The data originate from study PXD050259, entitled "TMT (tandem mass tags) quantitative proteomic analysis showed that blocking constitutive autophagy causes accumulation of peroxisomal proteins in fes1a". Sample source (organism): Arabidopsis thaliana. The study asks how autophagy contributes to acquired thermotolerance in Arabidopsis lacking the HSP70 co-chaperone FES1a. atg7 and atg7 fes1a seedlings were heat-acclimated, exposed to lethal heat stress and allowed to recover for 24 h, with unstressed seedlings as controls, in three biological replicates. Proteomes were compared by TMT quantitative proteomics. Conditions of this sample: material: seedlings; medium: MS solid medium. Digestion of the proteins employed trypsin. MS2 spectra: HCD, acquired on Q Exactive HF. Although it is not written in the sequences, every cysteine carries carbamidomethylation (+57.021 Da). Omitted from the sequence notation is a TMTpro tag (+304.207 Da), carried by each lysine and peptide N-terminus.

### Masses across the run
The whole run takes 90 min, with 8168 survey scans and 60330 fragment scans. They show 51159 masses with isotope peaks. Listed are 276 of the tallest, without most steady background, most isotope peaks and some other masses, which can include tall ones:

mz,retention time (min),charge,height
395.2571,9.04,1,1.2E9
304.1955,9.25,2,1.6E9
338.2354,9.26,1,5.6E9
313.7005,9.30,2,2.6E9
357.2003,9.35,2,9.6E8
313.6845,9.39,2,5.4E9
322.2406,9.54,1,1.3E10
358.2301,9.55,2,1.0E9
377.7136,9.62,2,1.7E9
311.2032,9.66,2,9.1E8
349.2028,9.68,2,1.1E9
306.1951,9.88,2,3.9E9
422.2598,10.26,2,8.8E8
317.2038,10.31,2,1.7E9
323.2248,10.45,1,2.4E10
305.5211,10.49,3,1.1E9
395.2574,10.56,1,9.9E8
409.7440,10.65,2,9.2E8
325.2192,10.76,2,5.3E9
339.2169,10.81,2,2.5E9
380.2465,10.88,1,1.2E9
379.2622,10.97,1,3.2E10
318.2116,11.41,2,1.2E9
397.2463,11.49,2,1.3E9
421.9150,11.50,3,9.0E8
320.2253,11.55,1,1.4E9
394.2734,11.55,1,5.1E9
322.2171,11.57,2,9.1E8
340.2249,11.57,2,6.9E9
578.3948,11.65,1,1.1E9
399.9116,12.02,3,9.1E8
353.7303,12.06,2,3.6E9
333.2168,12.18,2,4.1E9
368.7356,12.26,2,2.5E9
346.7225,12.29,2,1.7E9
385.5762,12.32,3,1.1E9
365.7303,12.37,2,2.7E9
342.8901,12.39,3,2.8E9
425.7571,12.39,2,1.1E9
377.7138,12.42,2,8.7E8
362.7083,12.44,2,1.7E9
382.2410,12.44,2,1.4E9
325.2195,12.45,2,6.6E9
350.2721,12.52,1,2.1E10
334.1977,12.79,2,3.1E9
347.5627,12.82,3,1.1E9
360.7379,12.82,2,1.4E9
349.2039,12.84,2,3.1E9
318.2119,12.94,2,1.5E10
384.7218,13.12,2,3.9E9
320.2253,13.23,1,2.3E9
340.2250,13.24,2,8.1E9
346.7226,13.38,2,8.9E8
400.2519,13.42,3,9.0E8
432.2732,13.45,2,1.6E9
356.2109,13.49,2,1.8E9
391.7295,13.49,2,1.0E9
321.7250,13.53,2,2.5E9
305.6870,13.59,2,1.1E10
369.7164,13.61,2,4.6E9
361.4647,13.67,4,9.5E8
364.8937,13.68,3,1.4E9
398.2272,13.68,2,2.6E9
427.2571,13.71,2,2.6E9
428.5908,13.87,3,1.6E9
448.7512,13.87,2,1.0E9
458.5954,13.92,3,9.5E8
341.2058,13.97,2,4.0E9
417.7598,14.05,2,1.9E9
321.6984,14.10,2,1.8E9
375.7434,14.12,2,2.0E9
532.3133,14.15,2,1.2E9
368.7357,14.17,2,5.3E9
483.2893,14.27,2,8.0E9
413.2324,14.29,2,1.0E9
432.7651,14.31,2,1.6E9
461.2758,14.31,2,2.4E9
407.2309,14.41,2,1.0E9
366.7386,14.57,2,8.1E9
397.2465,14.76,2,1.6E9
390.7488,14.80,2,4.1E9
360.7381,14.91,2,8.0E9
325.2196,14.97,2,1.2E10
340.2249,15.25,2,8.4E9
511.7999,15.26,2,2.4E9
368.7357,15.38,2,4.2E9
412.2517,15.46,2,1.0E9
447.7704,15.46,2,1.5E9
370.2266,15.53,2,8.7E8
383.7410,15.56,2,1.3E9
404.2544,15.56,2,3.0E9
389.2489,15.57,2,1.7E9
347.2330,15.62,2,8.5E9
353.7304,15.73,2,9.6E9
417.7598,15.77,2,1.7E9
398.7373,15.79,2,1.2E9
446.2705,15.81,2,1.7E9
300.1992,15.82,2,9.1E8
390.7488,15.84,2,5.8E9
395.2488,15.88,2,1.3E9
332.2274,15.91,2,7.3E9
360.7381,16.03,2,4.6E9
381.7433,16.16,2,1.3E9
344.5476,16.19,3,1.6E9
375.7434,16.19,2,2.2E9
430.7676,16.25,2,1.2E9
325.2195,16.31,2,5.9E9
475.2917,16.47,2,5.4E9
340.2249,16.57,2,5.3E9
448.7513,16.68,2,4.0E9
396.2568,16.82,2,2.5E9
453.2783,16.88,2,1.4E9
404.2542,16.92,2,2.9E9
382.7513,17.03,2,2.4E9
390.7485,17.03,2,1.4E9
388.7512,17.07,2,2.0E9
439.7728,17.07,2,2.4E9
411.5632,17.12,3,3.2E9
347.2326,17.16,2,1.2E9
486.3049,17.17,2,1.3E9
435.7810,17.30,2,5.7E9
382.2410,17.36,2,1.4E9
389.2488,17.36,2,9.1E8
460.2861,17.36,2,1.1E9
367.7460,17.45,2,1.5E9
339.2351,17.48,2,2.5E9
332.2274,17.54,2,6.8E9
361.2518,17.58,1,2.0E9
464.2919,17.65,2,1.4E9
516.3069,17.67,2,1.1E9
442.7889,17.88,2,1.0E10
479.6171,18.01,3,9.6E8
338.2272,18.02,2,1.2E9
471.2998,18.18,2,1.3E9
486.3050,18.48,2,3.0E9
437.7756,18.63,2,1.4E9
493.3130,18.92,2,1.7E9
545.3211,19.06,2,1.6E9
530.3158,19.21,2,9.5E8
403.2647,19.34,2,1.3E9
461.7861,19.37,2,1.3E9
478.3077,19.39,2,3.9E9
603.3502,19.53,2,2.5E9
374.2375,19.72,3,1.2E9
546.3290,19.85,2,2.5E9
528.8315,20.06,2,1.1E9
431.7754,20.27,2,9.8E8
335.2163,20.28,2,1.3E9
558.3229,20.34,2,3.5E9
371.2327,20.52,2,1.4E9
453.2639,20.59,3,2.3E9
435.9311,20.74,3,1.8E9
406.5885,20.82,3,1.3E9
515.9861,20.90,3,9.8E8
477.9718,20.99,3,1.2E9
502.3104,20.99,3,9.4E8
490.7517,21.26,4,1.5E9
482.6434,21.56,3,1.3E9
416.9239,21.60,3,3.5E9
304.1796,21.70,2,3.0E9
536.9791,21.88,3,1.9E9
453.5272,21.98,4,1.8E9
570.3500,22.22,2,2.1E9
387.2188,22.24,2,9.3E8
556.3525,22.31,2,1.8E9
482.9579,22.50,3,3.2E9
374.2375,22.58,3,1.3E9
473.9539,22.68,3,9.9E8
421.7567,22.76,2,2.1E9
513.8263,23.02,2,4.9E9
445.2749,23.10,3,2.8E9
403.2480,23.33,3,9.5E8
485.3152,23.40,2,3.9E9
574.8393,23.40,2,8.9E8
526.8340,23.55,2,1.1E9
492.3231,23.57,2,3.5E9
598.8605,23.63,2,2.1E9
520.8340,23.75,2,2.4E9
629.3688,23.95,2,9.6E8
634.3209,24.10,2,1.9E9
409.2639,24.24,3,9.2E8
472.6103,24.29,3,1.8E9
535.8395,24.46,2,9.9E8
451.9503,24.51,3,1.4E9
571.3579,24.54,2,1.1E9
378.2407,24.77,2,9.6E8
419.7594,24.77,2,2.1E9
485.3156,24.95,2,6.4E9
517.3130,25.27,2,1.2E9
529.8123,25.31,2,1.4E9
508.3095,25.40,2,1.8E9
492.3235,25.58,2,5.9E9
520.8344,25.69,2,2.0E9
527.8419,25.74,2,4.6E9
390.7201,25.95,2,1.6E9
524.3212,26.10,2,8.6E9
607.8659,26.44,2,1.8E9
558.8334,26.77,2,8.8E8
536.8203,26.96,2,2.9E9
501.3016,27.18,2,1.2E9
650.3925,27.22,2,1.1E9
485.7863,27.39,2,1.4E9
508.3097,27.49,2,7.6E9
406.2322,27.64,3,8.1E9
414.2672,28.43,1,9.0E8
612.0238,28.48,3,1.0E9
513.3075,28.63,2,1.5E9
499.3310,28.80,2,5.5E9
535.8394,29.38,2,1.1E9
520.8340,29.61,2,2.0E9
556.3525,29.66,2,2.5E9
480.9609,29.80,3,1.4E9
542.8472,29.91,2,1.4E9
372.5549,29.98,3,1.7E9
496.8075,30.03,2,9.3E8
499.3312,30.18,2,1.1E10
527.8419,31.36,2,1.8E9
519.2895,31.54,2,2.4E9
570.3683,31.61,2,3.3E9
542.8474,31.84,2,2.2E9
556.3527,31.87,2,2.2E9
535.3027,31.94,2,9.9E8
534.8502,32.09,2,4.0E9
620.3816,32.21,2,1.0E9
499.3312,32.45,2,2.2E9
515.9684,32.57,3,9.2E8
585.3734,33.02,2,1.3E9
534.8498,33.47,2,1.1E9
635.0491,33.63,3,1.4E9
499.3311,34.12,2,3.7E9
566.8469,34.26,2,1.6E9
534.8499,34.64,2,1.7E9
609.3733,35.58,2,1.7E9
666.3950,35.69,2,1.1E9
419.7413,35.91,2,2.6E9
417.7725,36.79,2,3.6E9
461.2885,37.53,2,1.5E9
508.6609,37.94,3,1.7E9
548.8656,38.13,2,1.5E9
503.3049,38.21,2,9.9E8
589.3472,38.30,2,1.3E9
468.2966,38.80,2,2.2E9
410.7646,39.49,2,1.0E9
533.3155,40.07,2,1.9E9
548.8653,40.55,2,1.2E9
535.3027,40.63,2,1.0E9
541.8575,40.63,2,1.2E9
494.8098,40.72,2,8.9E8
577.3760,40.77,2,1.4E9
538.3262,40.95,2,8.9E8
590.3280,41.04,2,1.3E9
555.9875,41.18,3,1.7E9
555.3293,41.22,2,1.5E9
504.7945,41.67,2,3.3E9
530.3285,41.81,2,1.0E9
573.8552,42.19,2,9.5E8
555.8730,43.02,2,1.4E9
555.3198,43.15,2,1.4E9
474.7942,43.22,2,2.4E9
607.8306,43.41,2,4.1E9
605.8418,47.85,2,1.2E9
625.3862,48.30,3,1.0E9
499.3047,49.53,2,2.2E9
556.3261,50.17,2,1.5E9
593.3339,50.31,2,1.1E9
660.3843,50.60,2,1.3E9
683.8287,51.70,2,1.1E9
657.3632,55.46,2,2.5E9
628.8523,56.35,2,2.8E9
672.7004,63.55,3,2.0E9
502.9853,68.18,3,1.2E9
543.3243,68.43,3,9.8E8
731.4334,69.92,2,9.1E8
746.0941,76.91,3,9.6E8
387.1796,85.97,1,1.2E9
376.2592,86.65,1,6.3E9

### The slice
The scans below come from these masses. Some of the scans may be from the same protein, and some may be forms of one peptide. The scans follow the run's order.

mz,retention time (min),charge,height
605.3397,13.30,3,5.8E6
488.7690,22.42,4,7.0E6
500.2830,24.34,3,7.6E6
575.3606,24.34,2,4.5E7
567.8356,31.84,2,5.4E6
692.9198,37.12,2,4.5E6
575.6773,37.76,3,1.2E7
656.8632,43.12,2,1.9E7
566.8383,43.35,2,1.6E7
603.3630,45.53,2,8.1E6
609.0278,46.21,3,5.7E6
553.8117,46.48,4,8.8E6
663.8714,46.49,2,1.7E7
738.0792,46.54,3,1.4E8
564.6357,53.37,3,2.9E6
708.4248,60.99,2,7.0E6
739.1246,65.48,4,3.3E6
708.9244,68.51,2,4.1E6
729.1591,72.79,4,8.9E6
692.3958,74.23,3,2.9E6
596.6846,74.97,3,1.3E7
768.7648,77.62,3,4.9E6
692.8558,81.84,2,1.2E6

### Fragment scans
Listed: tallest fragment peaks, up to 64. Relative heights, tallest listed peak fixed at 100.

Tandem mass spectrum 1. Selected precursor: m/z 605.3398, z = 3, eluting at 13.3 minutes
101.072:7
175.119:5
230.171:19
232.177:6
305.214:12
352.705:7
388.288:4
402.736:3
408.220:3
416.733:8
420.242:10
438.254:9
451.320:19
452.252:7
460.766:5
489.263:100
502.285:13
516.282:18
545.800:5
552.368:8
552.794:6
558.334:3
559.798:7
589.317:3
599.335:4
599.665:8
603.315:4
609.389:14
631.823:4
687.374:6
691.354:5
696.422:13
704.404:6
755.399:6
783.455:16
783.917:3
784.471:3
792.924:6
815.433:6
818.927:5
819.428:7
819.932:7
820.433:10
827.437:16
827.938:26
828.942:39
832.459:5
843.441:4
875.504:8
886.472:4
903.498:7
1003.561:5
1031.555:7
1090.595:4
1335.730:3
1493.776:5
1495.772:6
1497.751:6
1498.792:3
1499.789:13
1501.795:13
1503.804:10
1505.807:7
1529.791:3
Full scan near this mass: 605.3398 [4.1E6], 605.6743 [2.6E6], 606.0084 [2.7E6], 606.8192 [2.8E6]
Explained peaks:
- imm(Q), 101.072
- whole tag, 305.214
- b4 2+, 352.705
- b5-NH3 2+, 408.220
- b5 2+, 416.733
- y1, 451.320
- b6 2+, 452.252
- b7 2+, 516.282
- y2, 552.368
- b3-NH3, 558.334
- b8 2+, 559.798
- precursor-H2O 3+, 599.335
- precursor-NH3 3+, 599.665
- b9 2+, 603.315
- y3, 609.389
- b10 2+, 631.823
- b4-NH3, 687.374
- y4, 696.422
- b4, 704.404
- y5, 783.455
- b5-NH3, 815.433
- b5, 832.459
- a6, 875.504
- b6-NH3, 886.472
- b6, 903.498
- a7, 1003.561
- b7, 1031.555
Top candidate: RGGEQAQSSGTK
How sure: 0.99
Next best: n/a

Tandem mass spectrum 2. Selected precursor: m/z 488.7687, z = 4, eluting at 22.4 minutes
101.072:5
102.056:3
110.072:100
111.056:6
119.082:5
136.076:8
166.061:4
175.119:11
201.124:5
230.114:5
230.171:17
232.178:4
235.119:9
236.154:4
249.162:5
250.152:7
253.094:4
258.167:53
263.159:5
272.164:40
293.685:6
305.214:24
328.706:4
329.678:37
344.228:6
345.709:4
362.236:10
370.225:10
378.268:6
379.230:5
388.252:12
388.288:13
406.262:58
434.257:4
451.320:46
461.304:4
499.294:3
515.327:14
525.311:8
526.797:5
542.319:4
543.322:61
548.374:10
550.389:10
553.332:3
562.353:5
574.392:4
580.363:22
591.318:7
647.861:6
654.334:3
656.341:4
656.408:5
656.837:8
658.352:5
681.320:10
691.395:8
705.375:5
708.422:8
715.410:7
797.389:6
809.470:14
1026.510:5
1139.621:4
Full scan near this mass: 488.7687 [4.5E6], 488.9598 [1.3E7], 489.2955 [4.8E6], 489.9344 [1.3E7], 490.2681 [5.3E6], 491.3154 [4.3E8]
Explained peaks:
- imm(E), 102.056
- imm(H), 110.072
- internal-HD, 253.094
- b2-H2O 2+, 263.159
- b2 2+, 272.164
- whole tag, 305.214
- b3 2+, 329.678
- y3-NH3 2+, 344.228
- a1, 378.268
- b1, 406.262
- y1, 451.320
- a2, 515.327
- b2-H2O, 525.311
- y6 2+, 526.797
- b2, 543.322
- y2, 548.374
- y7 2+, 591.318
- y8 2+, 647.861
- b3, 658.352
- y9 2+, 705.375
Top candidate: THDLETCSRPK
How sure: 0.98
Next best: n/a

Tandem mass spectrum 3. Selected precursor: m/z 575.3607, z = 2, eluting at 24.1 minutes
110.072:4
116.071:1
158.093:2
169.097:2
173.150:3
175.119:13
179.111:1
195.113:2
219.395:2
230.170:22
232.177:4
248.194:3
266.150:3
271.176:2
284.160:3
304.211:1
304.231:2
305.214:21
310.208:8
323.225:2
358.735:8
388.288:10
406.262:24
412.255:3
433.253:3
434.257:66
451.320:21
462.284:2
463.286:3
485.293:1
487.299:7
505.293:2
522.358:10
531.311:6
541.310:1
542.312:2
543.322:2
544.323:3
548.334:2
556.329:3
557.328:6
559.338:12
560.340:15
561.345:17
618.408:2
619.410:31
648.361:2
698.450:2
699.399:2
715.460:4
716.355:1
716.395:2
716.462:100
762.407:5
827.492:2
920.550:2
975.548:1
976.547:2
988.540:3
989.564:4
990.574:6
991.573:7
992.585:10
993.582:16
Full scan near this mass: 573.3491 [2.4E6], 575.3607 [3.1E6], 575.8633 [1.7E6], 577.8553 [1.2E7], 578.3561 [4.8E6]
Explained peaks: nothing assigned
Top candidate: no peptide assigned

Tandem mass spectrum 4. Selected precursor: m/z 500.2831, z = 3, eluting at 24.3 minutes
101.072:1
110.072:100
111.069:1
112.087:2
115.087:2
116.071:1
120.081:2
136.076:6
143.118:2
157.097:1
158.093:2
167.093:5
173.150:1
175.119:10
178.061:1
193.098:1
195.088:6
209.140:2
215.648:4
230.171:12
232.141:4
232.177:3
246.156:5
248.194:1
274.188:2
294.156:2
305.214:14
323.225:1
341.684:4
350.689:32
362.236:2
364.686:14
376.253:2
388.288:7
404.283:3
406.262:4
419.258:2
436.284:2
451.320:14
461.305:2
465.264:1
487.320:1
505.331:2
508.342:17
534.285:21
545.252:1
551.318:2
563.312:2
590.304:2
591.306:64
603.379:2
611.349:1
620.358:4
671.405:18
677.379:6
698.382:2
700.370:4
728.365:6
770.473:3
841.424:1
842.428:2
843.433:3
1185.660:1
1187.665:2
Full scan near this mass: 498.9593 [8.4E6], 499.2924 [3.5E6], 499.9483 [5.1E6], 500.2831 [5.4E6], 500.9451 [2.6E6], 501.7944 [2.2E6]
Explained peaks:
- imm(H), 110.072
- imm(Y), 136.076
- internal-GH-CO, 167.093
- internal-GH, 195.088
- internal-GHV, 294.156
- whole tag, 305.214
- b1, 362.236
- b5 2+, 364.686
- b2, 419.258
- y1, 451.320
- y2, 508.342
- b3, 534.285
- a4, 563.312
- b4, 591.306
- y3, 671.405
- a5, 700.370
- b5, 728.365
- y4, 770.473
Top candidate: GGDGHVYGK via the M+1 peak
How sure: 0.99
Next best: n/a

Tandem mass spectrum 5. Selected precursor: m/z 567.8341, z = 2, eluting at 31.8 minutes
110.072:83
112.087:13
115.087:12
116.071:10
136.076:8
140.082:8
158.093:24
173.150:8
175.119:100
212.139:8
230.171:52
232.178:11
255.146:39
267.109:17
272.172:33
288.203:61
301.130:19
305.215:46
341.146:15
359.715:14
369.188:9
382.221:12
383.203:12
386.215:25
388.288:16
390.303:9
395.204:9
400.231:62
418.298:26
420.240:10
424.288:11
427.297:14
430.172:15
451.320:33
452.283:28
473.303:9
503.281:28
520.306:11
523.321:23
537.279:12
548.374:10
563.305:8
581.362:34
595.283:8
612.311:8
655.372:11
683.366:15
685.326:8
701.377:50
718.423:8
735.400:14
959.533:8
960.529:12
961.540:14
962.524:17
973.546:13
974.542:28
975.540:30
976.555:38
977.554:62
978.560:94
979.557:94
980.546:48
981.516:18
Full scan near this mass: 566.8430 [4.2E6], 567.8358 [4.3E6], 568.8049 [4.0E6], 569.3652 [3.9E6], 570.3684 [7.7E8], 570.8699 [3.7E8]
Explained peaks: nothing assigned
Top candidate: unidentified

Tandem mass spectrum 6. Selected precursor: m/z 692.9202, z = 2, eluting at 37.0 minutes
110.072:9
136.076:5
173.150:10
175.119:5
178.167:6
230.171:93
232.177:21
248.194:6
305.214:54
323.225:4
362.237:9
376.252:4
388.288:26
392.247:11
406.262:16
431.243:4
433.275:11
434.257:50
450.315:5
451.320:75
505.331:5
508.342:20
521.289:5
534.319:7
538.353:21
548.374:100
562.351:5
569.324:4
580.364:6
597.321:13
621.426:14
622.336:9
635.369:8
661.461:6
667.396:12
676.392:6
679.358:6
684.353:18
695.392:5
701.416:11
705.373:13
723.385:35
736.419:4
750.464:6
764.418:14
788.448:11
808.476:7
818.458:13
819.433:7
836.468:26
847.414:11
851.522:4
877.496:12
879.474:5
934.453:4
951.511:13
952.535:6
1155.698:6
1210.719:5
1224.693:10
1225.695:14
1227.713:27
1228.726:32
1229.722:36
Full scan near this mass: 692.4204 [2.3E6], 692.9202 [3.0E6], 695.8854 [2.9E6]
Explained peaks:
- whole tag, 305.214
- b1, 362.237
- b2, 433.275
- y1, 451.320
- y2, 508.342
- b3, 534.319
- y3, 621.426
- b4, 635.369
- a5, 736.419
- y4, 750.464
- b5, 764.418
- y5, 851.522
- b6, 877.496
Top candidate: GATTELGK
How sure: 0.99
Next best: n/a

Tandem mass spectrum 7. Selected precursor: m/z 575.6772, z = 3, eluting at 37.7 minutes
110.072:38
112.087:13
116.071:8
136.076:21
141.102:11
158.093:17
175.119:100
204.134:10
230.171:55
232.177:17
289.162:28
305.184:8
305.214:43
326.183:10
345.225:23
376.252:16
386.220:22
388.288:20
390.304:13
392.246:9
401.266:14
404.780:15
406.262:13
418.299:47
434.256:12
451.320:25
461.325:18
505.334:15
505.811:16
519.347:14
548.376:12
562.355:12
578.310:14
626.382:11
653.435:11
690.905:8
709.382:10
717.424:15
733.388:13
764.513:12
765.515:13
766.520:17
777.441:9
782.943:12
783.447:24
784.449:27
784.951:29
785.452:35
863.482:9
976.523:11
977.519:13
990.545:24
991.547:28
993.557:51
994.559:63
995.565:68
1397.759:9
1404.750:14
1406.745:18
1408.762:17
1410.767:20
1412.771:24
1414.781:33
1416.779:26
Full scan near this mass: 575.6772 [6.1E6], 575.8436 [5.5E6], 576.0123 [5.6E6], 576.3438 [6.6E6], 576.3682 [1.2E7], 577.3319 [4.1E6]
Explained peaks:
- imm(R-NH3), 112.087
- y1-NH3, 158.093
- y1, 175.119
- whole tag, 305.214
- y3, 345.225
- b1, 406.262
- b4 2+, 505.811
- b5 2+, 562.355
- b3, 578.310
- b6 2+, 626.382
- b7 2+, 690.905
- b8-H2O 2+, 717.424
Top candidate: TGDKLQEAVR
How sure: 0.99
Next best: n/a

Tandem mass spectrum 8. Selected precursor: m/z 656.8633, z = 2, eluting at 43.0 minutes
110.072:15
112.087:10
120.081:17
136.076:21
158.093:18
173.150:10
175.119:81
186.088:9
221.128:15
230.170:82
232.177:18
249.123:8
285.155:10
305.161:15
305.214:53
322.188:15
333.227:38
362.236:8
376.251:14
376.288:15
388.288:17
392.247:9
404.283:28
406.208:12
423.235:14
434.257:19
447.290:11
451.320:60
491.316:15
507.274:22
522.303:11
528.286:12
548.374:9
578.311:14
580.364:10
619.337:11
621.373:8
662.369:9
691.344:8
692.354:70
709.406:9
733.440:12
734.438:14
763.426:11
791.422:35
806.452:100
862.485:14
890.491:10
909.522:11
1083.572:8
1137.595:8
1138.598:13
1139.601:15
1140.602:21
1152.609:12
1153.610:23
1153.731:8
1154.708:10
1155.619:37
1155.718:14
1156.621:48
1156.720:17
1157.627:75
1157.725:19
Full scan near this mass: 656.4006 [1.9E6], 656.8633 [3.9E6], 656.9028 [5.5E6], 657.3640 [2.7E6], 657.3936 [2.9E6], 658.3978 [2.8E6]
Explained peaks:
- imm(R-NH3), 112.087
- imm(F), 120.081
- y1-NH3, 158.093
- y1, 175.119
- internal-ANV, 285.155
- y2-NH3, 305.161
- whole tag, 305.214
- y2, 322.188
- b1, 392.247
- y3-NH3, 406.208
- y3, 423.235
- b2, 507.274
- y4, 522.303
- b3, 578.311
- y5, 621.373
- b4, 692.354
- a5, 763.426
- b5, 791.422
- y7, 806.452
- b6, 890.491
- b8, 1138.598
- b8 M+1, 1139.601
Top candidate: SDANVVTFR
How sure: 0.99
Next best: n/a

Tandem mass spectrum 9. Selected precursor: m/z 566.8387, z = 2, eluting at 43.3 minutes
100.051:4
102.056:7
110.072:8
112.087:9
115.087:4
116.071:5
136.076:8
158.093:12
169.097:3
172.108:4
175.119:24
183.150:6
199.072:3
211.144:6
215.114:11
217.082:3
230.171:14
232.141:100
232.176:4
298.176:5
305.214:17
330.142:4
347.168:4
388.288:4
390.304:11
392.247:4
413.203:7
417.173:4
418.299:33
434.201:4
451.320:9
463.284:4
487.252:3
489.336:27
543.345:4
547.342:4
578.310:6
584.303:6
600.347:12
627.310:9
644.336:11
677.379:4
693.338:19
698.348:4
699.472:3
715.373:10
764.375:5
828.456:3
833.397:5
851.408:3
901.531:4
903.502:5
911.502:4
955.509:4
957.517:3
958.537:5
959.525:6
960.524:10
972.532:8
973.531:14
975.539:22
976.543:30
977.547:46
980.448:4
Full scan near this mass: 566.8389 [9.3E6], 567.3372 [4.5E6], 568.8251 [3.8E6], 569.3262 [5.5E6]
Explained peaks:
- imm(R-NH3), 112.087
- y1-NH3, 158.093
- internal-AP, 169.097
- y1, 175.119
- internal-PL-CO, 183.150
- internal-PL, 211.144
- y2-NH3, 215.114
- y2, 232.141
- internal-PLS, 298.176
- whole tag, 305.214
- y3-NH3, 330.142
- y3, 347.168
- a1, 390.304
- internal-PLSD, 413.203
- y4-NH3, 417.173
- b1, 418.299
- y4, 434.201
- b2, 489.336
- y6-NH3, 627.310
- y6, 644.336
- y7-NH3, 698.348
- b4, 699.472
- y7, 715.373
- b6, 901.531
Top candidate: LAPLSDGR
How sure: 0.99
Next best: n/a

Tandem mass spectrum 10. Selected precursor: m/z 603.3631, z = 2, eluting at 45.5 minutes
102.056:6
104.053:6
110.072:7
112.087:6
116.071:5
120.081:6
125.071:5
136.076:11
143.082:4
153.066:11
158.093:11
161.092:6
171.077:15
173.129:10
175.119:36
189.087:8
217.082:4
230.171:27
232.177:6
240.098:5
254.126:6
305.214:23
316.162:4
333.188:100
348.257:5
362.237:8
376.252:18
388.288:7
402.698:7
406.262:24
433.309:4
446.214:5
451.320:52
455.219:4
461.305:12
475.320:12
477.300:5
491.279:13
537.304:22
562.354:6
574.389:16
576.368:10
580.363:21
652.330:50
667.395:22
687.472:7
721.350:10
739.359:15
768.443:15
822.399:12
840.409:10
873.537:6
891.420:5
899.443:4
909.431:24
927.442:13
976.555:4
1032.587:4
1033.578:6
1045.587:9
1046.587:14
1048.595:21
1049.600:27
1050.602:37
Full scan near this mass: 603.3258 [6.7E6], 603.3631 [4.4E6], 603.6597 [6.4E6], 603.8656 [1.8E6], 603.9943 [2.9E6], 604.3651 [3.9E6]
Explained peaks:
- imm(R-NH3), 112.087
- y1-NH3, 158.093
- y1, 175.119
- whole tag, 305.214
- y3-NH3, 316.162
- y3, 333.188
- b1, 362.237
- a2, 433.309
- b2, 461.305
- b3, 574.389
- b4, 687.472
- b6, 873.537
Top candidate: GVLLADGTR
How sure: 0.99
Next best: n/a
Probable co-eluting peptide: TMDSTSLTSEK (3+), giving y1 451.320, b2 537.304, y2 580.363, b3 652.330, y3 667.395, b4 739.359, y4 768.443, b5 840.409, b6 927.442

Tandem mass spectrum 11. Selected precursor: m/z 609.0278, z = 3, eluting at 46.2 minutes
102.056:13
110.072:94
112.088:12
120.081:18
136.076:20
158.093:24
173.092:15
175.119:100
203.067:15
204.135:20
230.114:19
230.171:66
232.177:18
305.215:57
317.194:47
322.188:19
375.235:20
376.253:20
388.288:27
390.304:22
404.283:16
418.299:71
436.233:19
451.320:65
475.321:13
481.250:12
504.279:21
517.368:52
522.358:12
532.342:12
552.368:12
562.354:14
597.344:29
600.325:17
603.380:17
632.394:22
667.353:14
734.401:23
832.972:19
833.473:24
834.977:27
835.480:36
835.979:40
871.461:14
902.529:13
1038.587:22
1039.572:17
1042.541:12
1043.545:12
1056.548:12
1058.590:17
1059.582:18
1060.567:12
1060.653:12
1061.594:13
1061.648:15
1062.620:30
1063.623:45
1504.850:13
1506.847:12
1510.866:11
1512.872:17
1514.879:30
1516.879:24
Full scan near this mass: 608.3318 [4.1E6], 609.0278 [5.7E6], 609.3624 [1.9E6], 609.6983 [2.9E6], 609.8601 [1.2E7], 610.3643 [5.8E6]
Explained peaks:
- imm(E), 102.056
- imm(R-NH3), 112.088
- y1-NH3, 158.093
- y1, 175.119
- whole tag, 305.215
- y3, 375.235
- a1, 390.304
- b1, 418.299
- y4, 504.279
- b2, 517.368
- y8 2+, 597.344
- b3, 632.394
Top candidate: IVDGKAEESLR
How sure: 0.99
Next best: n/a

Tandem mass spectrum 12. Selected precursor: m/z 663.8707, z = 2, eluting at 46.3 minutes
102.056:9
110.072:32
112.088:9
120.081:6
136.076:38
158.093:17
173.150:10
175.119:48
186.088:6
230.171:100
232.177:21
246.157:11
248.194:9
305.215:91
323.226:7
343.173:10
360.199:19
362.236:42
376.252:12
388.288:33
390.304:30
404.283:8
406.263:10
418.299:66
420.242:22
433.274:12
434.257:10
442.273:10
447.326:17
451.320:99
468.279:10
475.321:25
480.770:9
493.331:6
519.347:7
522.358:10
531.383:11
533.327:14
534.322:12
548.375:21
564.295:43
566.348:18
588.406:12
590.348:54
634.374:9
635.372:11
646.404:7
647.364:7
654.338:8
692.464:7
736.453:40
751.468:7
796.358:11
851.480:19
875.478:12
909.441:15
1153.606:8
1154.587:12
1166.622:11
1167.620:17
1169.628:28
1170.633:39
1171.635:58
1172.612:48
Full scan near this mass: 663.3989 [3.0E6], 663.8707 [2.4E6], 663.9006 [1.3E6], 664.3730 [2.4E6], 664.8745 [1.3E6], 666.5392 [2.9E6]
Explained peaks:
- imm(E), 102.056
- imm(R-NH3), 112.088
- imm(Y), 136.076
- y1-NH3, 158.093
- y1, 175.119
- y2, 246.157
- whole tag, 305.215
- y3-NH3, 343.173
- y3, 360.199
- a1, 390.304
- b1, 418.299
- b2, 531.383
- b3, 588.406
- b4, 751.468
- y7, 796.358
- y8, 909.441
Top candidate: IIGYSENAR
How sure: 0.99
Next best: n/a

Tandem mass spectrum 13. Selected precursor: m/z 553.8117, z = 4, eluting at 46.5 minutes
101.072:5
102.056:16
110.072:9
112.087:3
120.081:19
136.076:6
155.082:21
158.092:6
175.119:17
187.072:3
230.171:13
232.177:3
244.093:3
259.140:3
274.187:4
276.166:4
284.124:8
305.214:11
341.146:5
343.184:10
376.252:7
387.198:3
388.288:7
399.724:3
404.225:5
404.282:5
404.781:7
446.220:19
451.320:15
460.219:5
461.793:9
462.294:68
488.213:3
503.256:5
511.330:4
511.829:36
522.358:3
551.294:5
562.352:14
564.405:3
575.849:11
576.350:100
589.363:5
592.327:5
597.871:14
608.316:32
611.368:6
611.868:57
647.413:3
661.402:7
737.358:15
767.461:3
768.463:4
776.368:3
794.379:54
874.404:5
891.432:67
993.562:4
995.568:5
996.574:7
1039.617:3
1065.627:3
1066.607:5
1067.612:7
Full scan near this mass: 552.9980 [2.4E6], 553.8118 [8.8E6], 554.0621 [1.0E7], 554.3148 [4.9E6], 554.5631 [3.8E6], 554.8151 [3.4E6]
Explained peaks:
- imm(Q), 101.072
- imm(E), 102.056
- imm(R-NH3), 112.087
- imm(F), 120.081
- internal-PG, 155.082
- y1-NH3, 158.092
- y1, 175.119
- internal-GE, 187.072
- internal-GEG, 244.093
- y2-NH3, 259.140
- y2, 276.166
- internal-PGE, 284.124
- whole tag, 305.214
- internal-PGEG, 341.146
- b1, 376.252
- y3-NH3, 387.198
- y3, 404.225
- b2 2+, 404.781
- y8 2+, 446.220
- b3 2+, 462.294
- internal-PGEGF, 488.213
- b4 2+, 511.829
- y4, 551.294
- b5 2+, 576.350
- y5, 608.316
- b6 2+, 611.868
- b7 2+, 661.402
- y6, 737.358
- y7-H2O, 776.368
- y7, 794.379
- y8-NH3, 874.404
- y8, 891.432
Top candidate: AKDVEAVPGEGFQTR
How sure: 0.99
Next best: n/a

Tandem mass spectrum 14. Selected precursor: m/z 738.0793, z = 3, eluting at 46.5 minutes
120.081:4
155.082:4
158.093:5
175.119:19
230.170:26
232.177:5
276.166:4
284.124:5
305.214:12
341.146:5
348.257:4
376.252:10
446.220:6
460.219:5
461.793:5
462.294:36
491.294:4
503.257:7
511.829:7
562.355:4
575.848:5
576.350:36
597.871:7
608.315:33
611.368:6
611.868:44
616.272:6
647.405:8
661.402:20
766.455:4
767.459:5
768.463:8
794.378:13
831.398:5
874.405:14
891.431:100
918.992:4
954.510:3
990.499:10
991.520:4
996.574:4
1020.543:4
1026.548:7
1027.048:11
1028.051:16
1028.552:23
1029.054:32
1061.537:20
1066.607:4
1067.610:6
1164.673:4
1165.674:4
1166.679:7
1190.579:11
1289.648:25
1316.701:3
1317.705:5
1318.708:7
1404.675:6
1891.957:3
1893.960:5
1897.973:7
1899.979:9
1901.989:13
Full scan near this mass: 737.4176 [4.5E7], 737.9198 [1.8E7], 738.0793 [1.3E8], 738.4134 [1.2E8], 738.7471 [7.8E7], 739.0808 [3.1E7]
The same neutral mass as scan 13, at another charge and at about the same time. The peaks in common include that scan's b6 2+, b7 2+, y1, y2, y5, y7, y8 and y8 2+.
Explained peaks:
- imm(F), 120.081
- internal-PG, 155.082
- y1-NH3, 158.093
- y1, 175.119
- y2, 276.166
- internal-PGE, 284.124
- whole tag, 305.214
- internal-PGEG, 341.146
- a1, 348.257
- b1, 376.252
- y8 2+, 446.220
- b3 2+, 462.294
- b4 2+, 511.829
- b5 2+, 576.350
- y5, 608.315
- b6 2+, 611.868
- internal-PGEGFQ, 616.272
- internal-KDV, 647.405
- b7 2+, 661.402
- y7, 794.378
- y8-NH3, 874.405
- y8, 891.431
- y14 2+, 918.992
- y9, 990.499
- y10, 1061.537
- y11, 1190.579
- y12, 1289.648
- y13, 1404.675
Top candidate: AKDVEAVPGEGFQTR
How sure: 0.99
Next best: n/a

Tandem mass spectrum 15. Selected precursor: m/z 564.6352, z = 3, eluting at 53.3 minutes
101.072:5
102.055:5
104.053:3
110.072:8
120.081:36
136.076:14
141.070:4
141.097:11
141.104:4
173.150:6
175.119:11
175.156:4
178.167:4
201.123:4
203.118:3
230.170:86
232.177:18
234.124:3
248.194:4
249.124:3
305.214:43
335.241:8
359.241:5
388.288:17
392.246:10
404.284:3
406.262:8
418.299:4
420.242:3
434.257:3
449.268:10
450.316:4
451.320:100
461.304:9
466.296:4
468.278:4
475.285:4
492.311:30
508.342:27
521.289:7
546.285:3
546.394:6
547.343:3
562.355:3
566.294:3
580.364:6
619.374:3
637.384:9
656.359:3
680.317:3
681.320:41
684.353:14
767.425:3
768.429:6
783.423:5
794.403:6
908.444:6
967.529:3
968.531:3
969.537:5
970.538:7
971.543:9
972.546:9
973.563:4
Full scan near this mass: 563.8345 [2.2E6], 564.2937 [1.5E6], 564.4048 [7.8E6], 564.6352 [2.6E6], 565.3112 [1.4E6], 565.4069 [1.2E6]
Explained peaks:
- imm(E), 102.055
- imm(F), 120.081
- whole tag, 305.214
- b1, 406.262
- y1, 451.320
- y2, 508.342
- b2, 566.294
- y3-H2O, 619.374
- y3, 637.384
- b3, 681.320
- y4-NH3, 767.425
- b4, 794.403
- b5, 908.444
Top candidate: TCDINFEGK
How sure: 0.99
Next best: n/a

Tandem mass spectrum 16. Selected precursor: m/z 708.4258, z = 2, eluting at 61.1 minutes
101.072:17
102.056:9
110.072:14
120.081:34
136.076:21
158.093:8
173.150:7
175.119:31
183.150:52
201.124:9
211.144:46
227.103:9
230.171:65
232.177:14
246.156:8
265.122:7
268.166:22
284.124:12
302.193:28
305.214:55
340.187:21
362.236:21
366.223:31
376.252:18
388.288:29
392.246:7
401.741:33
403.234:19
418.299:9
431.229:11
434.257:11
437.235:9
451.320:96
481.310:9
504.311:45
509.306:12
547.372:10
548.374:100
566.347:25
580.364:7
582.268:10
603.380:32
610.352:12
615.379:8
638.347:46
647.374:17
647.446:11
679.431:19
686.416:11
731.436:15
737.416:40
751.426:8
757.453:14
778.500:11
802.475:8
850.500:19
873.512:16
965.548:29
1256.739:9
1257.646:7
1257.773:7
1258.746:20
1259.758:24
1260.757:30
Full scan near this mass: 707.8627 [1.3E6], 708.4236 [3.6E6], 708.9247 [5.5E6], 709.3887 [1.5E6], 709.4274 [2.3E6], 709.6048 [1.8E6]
Explained peaks:
- imm(E), 102.056
- imm(F), 120.081
- whole tag, 305.214
- b1, 362.236
- y1, 451.320
- a2, 481.310
- b2, 509.306
- y2, 566.347
- a3, 610.352
- b3, 638.347
- y3, 679.431
- b4, 737.416
- y4, 778.500
- b5, 850.500
Top candidate: GFEVIDK
How sure: 0.99
Next best: n/a

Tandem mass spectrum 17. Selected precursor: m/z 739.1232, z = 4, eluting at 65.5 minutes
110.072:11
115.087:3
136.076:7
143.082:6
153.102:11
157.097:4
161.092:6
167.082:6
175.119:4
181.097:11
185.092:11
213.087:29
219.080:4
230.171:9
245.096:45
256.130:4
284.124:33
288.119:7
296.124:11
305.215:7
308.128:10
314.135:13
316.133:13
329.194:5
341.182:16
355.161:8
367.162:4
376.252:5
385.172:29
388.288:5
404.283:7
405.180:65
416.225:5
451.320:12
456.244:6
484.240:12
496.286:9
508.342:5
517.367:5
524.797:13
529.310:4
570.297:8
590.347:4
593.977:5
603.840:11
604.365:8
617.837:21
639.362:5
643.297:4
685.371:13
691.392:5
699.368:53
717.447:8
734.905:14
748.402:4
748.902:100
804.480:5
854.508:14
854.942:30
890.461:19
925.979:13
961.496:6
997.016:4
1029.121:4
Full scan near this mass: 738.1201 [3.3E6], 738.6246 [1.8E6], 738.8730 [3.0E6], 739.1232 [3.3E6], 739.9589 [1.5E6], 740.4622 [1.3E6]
Explained peaks:
- imm(H), 110.072
- imm(Y), 136.076
- y2-H2O, 143.082
- internal-PS-CO, 157.097
- y2, 161.092
- internal-PS-H2O, 167.082
- internal-PS, 185.092
- internal-PD, 213.087
- internal-M(ox)A, 219.080
- internal-PM(ox), 245.096
- internal-APS, 256.130
- internal-PDA, 284.124
- internal-SEA, 288.119
- internal-PSE-H2O, 296.124
- whole tag, 305.215
- y3, 308.128
- internal-PSE, 314.135
- internal-PM(ox)A, 316.133
- y4-CH4SO, 341.182
- internal-PDAA, 355.161
- b1, 376.252
- internal-APSE, 385.172
- y4, 405.180
- internal-PSEAV, 484.240
- b6 2+, 496.286
- b7 2+, 524.797
- b12 3+, 570.297
- b13 3+, 593.977
- b3, 604.365
- b8 2+, 617.837
- b9 2+, 699.368
- b4, 717.447
- b10 2+, 748.902
- b5, 854.508
- b12 2+, 854.942
- b13 2+, 890.461
- b14 2+, 925.979
- b15 2+, 961.496
- b16 2+, 997.016
Top candidate: AVEIHHGWYVPDAAAAAPSEAVPM(ox)AA via the M+2 peak
How sure: 0.99
Next best: n/a

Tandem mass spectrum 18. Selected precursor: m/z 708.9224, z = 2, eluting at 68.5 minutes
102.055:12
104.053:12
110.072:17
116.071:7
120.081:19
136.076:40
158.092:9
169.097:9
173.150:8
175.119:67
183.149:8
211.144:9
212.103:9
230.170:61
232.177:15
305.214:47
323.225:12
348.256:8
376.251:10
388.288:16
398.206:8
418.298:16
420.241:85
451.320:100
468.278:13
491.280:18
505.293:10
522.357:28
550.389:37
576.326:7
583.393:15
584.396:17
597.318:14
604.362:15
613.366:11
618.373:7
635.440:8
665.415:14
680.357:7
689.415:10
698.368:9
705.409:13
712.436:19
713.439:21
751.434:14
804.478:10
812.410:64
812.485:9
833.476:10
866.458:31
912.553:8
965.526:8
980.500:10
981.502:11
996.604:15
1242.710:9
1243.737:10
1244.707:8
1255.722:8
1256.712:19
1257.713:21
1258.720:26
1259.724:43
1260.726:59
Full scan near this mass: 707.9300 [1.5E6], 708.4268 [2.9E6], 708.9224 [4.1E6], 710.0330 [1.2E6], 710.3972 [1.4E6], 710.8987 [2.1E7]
Explained peaks:
- imm(E), 102.055
- y1-NH3, 158.092
- y1, 175.119
- whole tag, 305.214
- a1, 348.256
- b1, 376.251
- b2, 505.293
- y5, 613.366
- b3, 618.373
- b4, 705.409
- y6, 712.436
- b5, 804.478
- y8, 912.553
- b7-H2O, 996.604
Top candidate: AEISVPLIDR
How sure: 0.99
Next best: n/a

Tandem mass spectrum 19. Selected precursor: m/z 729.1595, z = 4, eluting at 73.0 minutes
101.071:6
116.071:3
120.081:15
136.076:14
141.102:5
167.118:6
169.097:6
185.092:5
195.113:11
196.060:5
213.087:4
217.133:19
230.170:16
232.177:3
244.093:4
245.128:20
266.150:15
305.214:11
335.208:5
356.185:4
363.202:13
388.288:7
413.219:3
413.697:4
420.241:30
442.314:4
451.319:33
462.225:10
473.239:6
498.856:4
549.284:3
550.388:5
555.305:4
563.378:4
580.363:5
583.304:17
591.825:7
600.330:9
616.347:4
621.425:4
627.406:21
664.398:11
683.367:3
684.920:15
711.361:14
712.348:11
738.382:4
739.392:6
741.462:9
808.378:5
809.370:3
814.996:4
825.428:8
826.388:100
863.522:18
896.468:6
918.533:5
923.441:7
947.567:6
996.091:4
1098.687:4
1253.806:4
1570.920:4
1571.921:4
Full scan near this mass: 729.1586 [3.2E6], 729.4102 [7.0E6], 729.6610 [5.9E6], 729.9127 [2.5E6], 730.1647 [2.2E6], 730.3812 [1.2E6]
Explained peaks:
- imm(Q), 101.071
- imm(F), 120.081
- imm(Y), 136.076
- internal-PA-CO, 141.102
- internal-PP-CO, 167.118
- internal-PA, 169.097
- internal-DP-CO, 185.092
- internal-PP, 195.113
- internal-DP, 213.087
- internal-PF-CO, 217.133
- internal-QD, 244.093
- internal-PF, 245.128
- internal-PPA, 266.150
- whole tag, 305.214
- internal-PPPA, 363.202
- internal-PAPF, 413.219
- b1, 420.241
- y2 2+, 442.314
- y1, 451.319
- internal-PFID, 473.239
- y3 2+, 498.856
- a2, 555.305
- y4 2+, 563.378
- b2, 583.304
- y6 2+, 627.406
- y13 3+, 664.398
- a3, 683.367
- y7 2+, 684.920
- b3, 711.361
- y8 2+, 741.462
- b4-H2O, 808.378
- b4-NH3, 809.370
- y9 2+, 814.996
- b4, 826.388
- y10 2+, 863.522
- b5, 923.441
- y12 2+, 947.567
- y13 2+, 996.091
- y6, 1253.806
Top candidate: DYQDPPPAPFIDGAELKK
How sure: 0.99
Next best: n/a

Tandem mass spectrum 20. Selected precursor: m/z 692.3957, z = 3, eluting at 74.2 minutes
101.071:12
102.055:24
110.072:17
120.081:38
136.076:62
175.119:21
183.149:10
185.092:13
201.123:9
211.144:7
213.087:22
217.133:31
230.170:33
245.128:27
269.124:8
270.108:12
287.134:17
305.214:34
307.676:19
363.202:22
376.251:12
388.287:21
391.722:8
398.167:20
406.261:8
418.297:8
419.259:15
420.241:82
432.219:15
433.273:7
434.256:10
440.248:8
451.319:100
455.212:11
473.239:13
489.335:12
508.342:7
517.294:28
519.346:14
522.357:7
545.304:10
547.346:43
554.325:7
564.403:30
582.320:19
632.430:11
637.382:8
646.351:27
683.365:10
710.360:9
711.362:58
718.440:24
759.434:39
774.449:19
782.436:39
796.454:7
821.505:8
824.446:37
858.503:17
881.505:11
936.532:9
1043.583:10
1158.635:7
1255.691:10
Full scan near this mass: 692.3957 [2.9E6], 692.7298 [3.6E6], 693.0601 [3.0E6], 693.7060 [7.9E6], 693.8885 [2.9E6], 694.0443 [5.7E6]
Explained peaks:
- imm(E), 102.055
- imm(F), 120.081
- whole tag, 305.214
- internal-PPPA, 363.202
- b1, 420.241
- y1, 451.319
- internal-PFID, 473.239
- b2, 517.294
- y2, 564.403
- b5, 782.436
- y5, 821.505
- y6, 936.532
Top candidate: DPPPAPFIDGAELK
How sure: 0.99
Next best: n/a

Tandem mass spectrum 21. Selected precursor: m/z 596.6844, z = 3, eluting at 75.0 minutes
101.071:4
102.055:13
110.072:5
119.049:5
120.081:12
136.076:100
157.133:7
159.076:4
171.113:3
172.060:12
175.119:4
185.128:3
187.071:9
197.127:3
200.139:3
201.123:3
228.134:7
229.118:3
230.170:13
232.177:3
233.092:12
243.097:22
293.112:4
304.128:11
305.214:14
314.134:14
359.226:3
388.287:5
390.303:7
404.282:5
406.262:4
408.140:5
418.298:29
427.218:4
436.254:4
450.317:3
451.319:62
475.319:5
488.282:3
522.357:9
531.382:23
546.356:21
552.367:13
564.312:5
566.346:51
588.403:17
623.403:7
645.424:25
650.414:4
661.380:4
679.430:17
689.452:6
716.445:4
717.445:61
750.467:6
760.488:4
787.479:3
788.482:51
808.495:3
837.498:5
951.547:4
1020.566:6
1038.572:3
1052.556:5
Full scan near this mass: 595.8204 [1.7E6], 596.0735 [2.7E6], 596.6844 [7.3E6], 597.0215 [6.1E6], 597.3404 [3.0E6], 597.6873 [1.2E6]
Explained peaks:
- imm(E), 102.055
- imm(Y), 136.076
- internal-AI-CO, 157.133
- internal-SA, 159.076
- internal-IG, 171.113
- internal-AI, 185.128
- internal-GE, 187.071
- internal-ID-CO, 201.123
- internal-ID, 229.118
- whole tag, 305.214
- a1, 390.303
- b1, 418.298
- y1, 451.319
- b2, 531.382
- y2, 566.346
- b3, 588.403
- y3, 679.430
- a4, 689.452
- b4, 717.445
- y4, 750.467
- a5, 760.488
- b5, 788.482
- y5, 837.498
- b6, 951.547
- b7-H2O, 1020.566
- b7, 1038.572
Top candidate: LIGEAYSAIDK
How sure: 0.99
Next best: n/a

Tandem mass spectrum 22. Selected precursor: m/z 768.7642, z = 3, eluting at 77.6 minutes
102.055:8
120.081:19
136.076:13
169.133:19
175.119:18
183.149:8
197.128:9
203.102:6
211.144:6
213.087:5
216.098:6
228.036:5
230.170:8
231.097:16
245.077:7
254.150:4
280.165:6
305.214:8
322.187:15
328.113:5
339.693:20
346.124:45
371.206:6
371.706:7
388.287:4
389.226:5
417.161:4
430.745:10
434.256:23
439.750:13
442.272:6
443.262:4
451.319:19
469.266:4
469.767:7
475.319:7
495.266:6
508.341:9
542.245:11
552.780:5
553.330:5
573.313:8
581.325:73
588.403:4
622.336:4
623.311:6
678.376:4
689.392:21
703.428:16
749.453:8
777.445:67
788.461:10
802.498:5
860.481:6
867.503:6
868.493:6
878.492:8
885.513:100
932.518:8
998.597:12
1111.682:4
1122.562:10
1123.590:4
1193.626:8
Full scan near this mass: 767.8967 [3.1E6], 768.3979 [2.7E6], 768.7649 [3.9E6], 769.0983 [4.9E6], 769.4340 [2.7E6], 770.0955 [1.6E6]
Explained peaks:
- imm(E), 102.055
- imm(F), 120.081
- internal-PV-CO, 169.133
- y1, 175.119
- internal-LP-CO, 183.149
- internal-PV, 197.128
- internal-TE-CO, 203.102
- internal-LP, 211.144
- internal-TE-H2O, 213.087
- internal-TE, 231.097
- internal-ED, 245.077
- internal-PVG, 254.150
- whole tag, 305.214
- internal-TED-H2O, 328.113
- internal-TED, 346.124
- internal-TEDA, 417.161
- b1, 434.256
- y9 2+, 443.262
- internal-PVTED, 542.245
- a2, 553.330
- b2, 581.325
- b3, 678.376
- y7, 689.392
- a4, 749.453
- b4, 777.445
- y8, 788.461
- b5-H2O, 860.481
- y9-H2O, 867.503
- y9-NH3, 868.493
- b5, 878.492
- y9, 885.513
- y10, 998.597
- y11, 1111.682
- b7, 1122.562
Top candidate: EFPVTEDALLPVGTSLGVR
How sure: 0.99
Next best: n/a

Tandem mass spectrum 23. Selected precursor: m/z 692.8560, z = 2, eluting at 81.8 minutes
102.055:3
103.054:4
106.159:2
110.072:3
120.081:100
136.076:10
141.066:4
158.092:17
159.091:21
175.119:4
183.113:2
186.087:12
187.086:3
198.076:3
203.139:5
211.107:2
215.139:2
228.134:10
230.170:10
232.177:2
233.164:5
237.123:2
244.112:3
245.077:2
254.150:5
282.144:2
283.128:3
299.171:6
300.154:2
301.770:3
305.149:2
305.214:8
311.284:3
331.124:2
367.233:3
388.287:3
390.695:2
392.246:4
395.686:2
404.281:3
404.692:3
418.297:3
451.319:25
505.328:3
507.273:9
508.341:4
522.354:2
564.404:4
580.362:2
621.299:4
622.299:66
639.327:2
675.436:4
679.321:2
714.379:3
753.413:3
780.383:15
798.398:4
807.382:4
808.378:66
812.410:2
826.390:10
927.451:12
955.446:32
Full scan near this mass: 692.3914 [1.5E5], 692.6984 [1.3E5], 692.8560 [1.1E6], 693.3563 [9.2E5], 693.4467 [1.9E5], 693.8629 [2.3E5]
Explained peaks:
- imm(F), 120.081
- internal-NA-CO, 158.092
- imm(W), 159.091
- internal-NA, 186.087
- y2, 203.139
- internal-LN, 228.134
- y3-H2O, 299.171
- y3-NH3, 300.154
- whole tag, 305.214
- b1, 392.246
- b2, 507.273
- b3, 622.299
- a4, 780.383
- b4, 808.378
- a5, 927.451
- b5, 955.446
Top candidate: SDDWFLNAL
How sure: 0.98
Next best: n/a

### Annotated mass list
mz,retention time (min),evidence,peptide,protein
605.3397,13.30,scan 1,RGGEQAQSSGTK,PHYB
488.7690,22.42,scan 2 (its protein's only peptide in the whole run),THDLETCSRPK,CYP71B5 (rests on one peptide)
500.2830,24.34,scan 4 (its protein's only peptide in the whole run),GGDGHVYGK via the M+1 peak,ECI1 (rests on one peptide)
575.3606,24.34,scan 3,unassigned,-
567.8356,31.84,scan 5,unassigned,-
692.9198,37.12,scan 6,GATTELGK,NRPA1
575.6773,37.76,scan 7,TGDKLQEAVR,Small ribosomal subunit protein bS20c (A0A7G2ELT2)
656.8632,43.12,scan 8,SDANVVTFR,PTC52
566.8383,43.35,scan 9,LAPLSDGR,PTC52
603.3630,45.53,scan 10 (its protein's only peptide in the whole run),GVLLADGTR,Pyridine nucleotide-disulfide oxidoreductase domain-containing protein 2 (A0A7G2FJC2) (rests on one peptide)
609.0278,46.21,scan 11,IVDGKAEESLR,Small ribosomal subunit protein bS20c (A0A7G2ELT2)
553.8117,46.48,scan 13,AKDVEAVPGEGFQTR,PIP2-1
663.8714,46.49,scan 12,IIGYSENAR,PHYB (or a close relative)
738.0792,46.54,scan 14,AKDVEAVPGEGFQTR,PIP2-1
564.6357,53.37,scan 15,TCDINFEGK,NRPA1
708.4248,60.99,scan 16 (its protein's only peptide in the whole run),GFEVIDK,PER67 (or a close relative) (rests on one peptide)
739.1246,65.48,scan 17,AVEIHHGWYVPDAAAAAPSEAVPM(ox)AA via the M+2 peak,Small ribosomal subunit protein bS20c (A0A7G2ELT2)
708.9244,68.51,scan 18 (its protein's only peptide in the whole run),AEISVPLIDR,At2g29900 (rests on one peptide)
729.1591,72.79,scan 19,DYQDPPPAPFIDGAELKK,PIP2-1
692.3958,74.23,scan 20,DPPPAPFIDGAELK,PIP2-1
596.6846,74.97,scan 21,LIGEAYSAIDK,Small ribosomal subunit protein bS20c (A0A7G2ELT2)
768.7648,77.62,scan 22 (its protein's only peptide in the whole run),EFPVTEDALLPVGTSLGVR,RPL3B (rests on one peptide)
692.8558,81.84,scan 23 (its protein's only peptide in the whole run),SDDWFLNAL,PB1 domain-containing protein (A0A654EQW2) (rests on one peptide)

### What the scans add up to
- Scans 1 and 12: 2 peptides of Phytochrome B (PHYB, P14713). These scans cover residues 32-43 and 130-138 of its 1172 residues. 1 of the peptides could also come from a close relative.
- Scans 6 and 15: 2 peptides of DNA-directed RNA polymerase I subunit 1 (NRPA1, Q9SVY0). These scans cover residues 534-550 of its 1670 residues.
- Scans 7, 11, 17 and 21: 4 peptides of Small ribosomal subunit protein bS20c (AT9943_LOCUS11094, A0A7G2ELT2). These scans cover residues 699-709, 809-818, 977-987 and 1012-1037 of its 1037 residues.
- Scans 8 and 9: 2 peptides of Protochlorophyllide-dependent translocon component 52, chloroplastic (PTC52, Q8W496). These scans cover residues 131-138 and 433-441 of its 559 residues.
- Scans 13, 14, 19 and 20: 3 peptides of Aquaporin PIP2-1 (PIP2-1, P43286). These scans cover residues 2-34 of its 287 residues.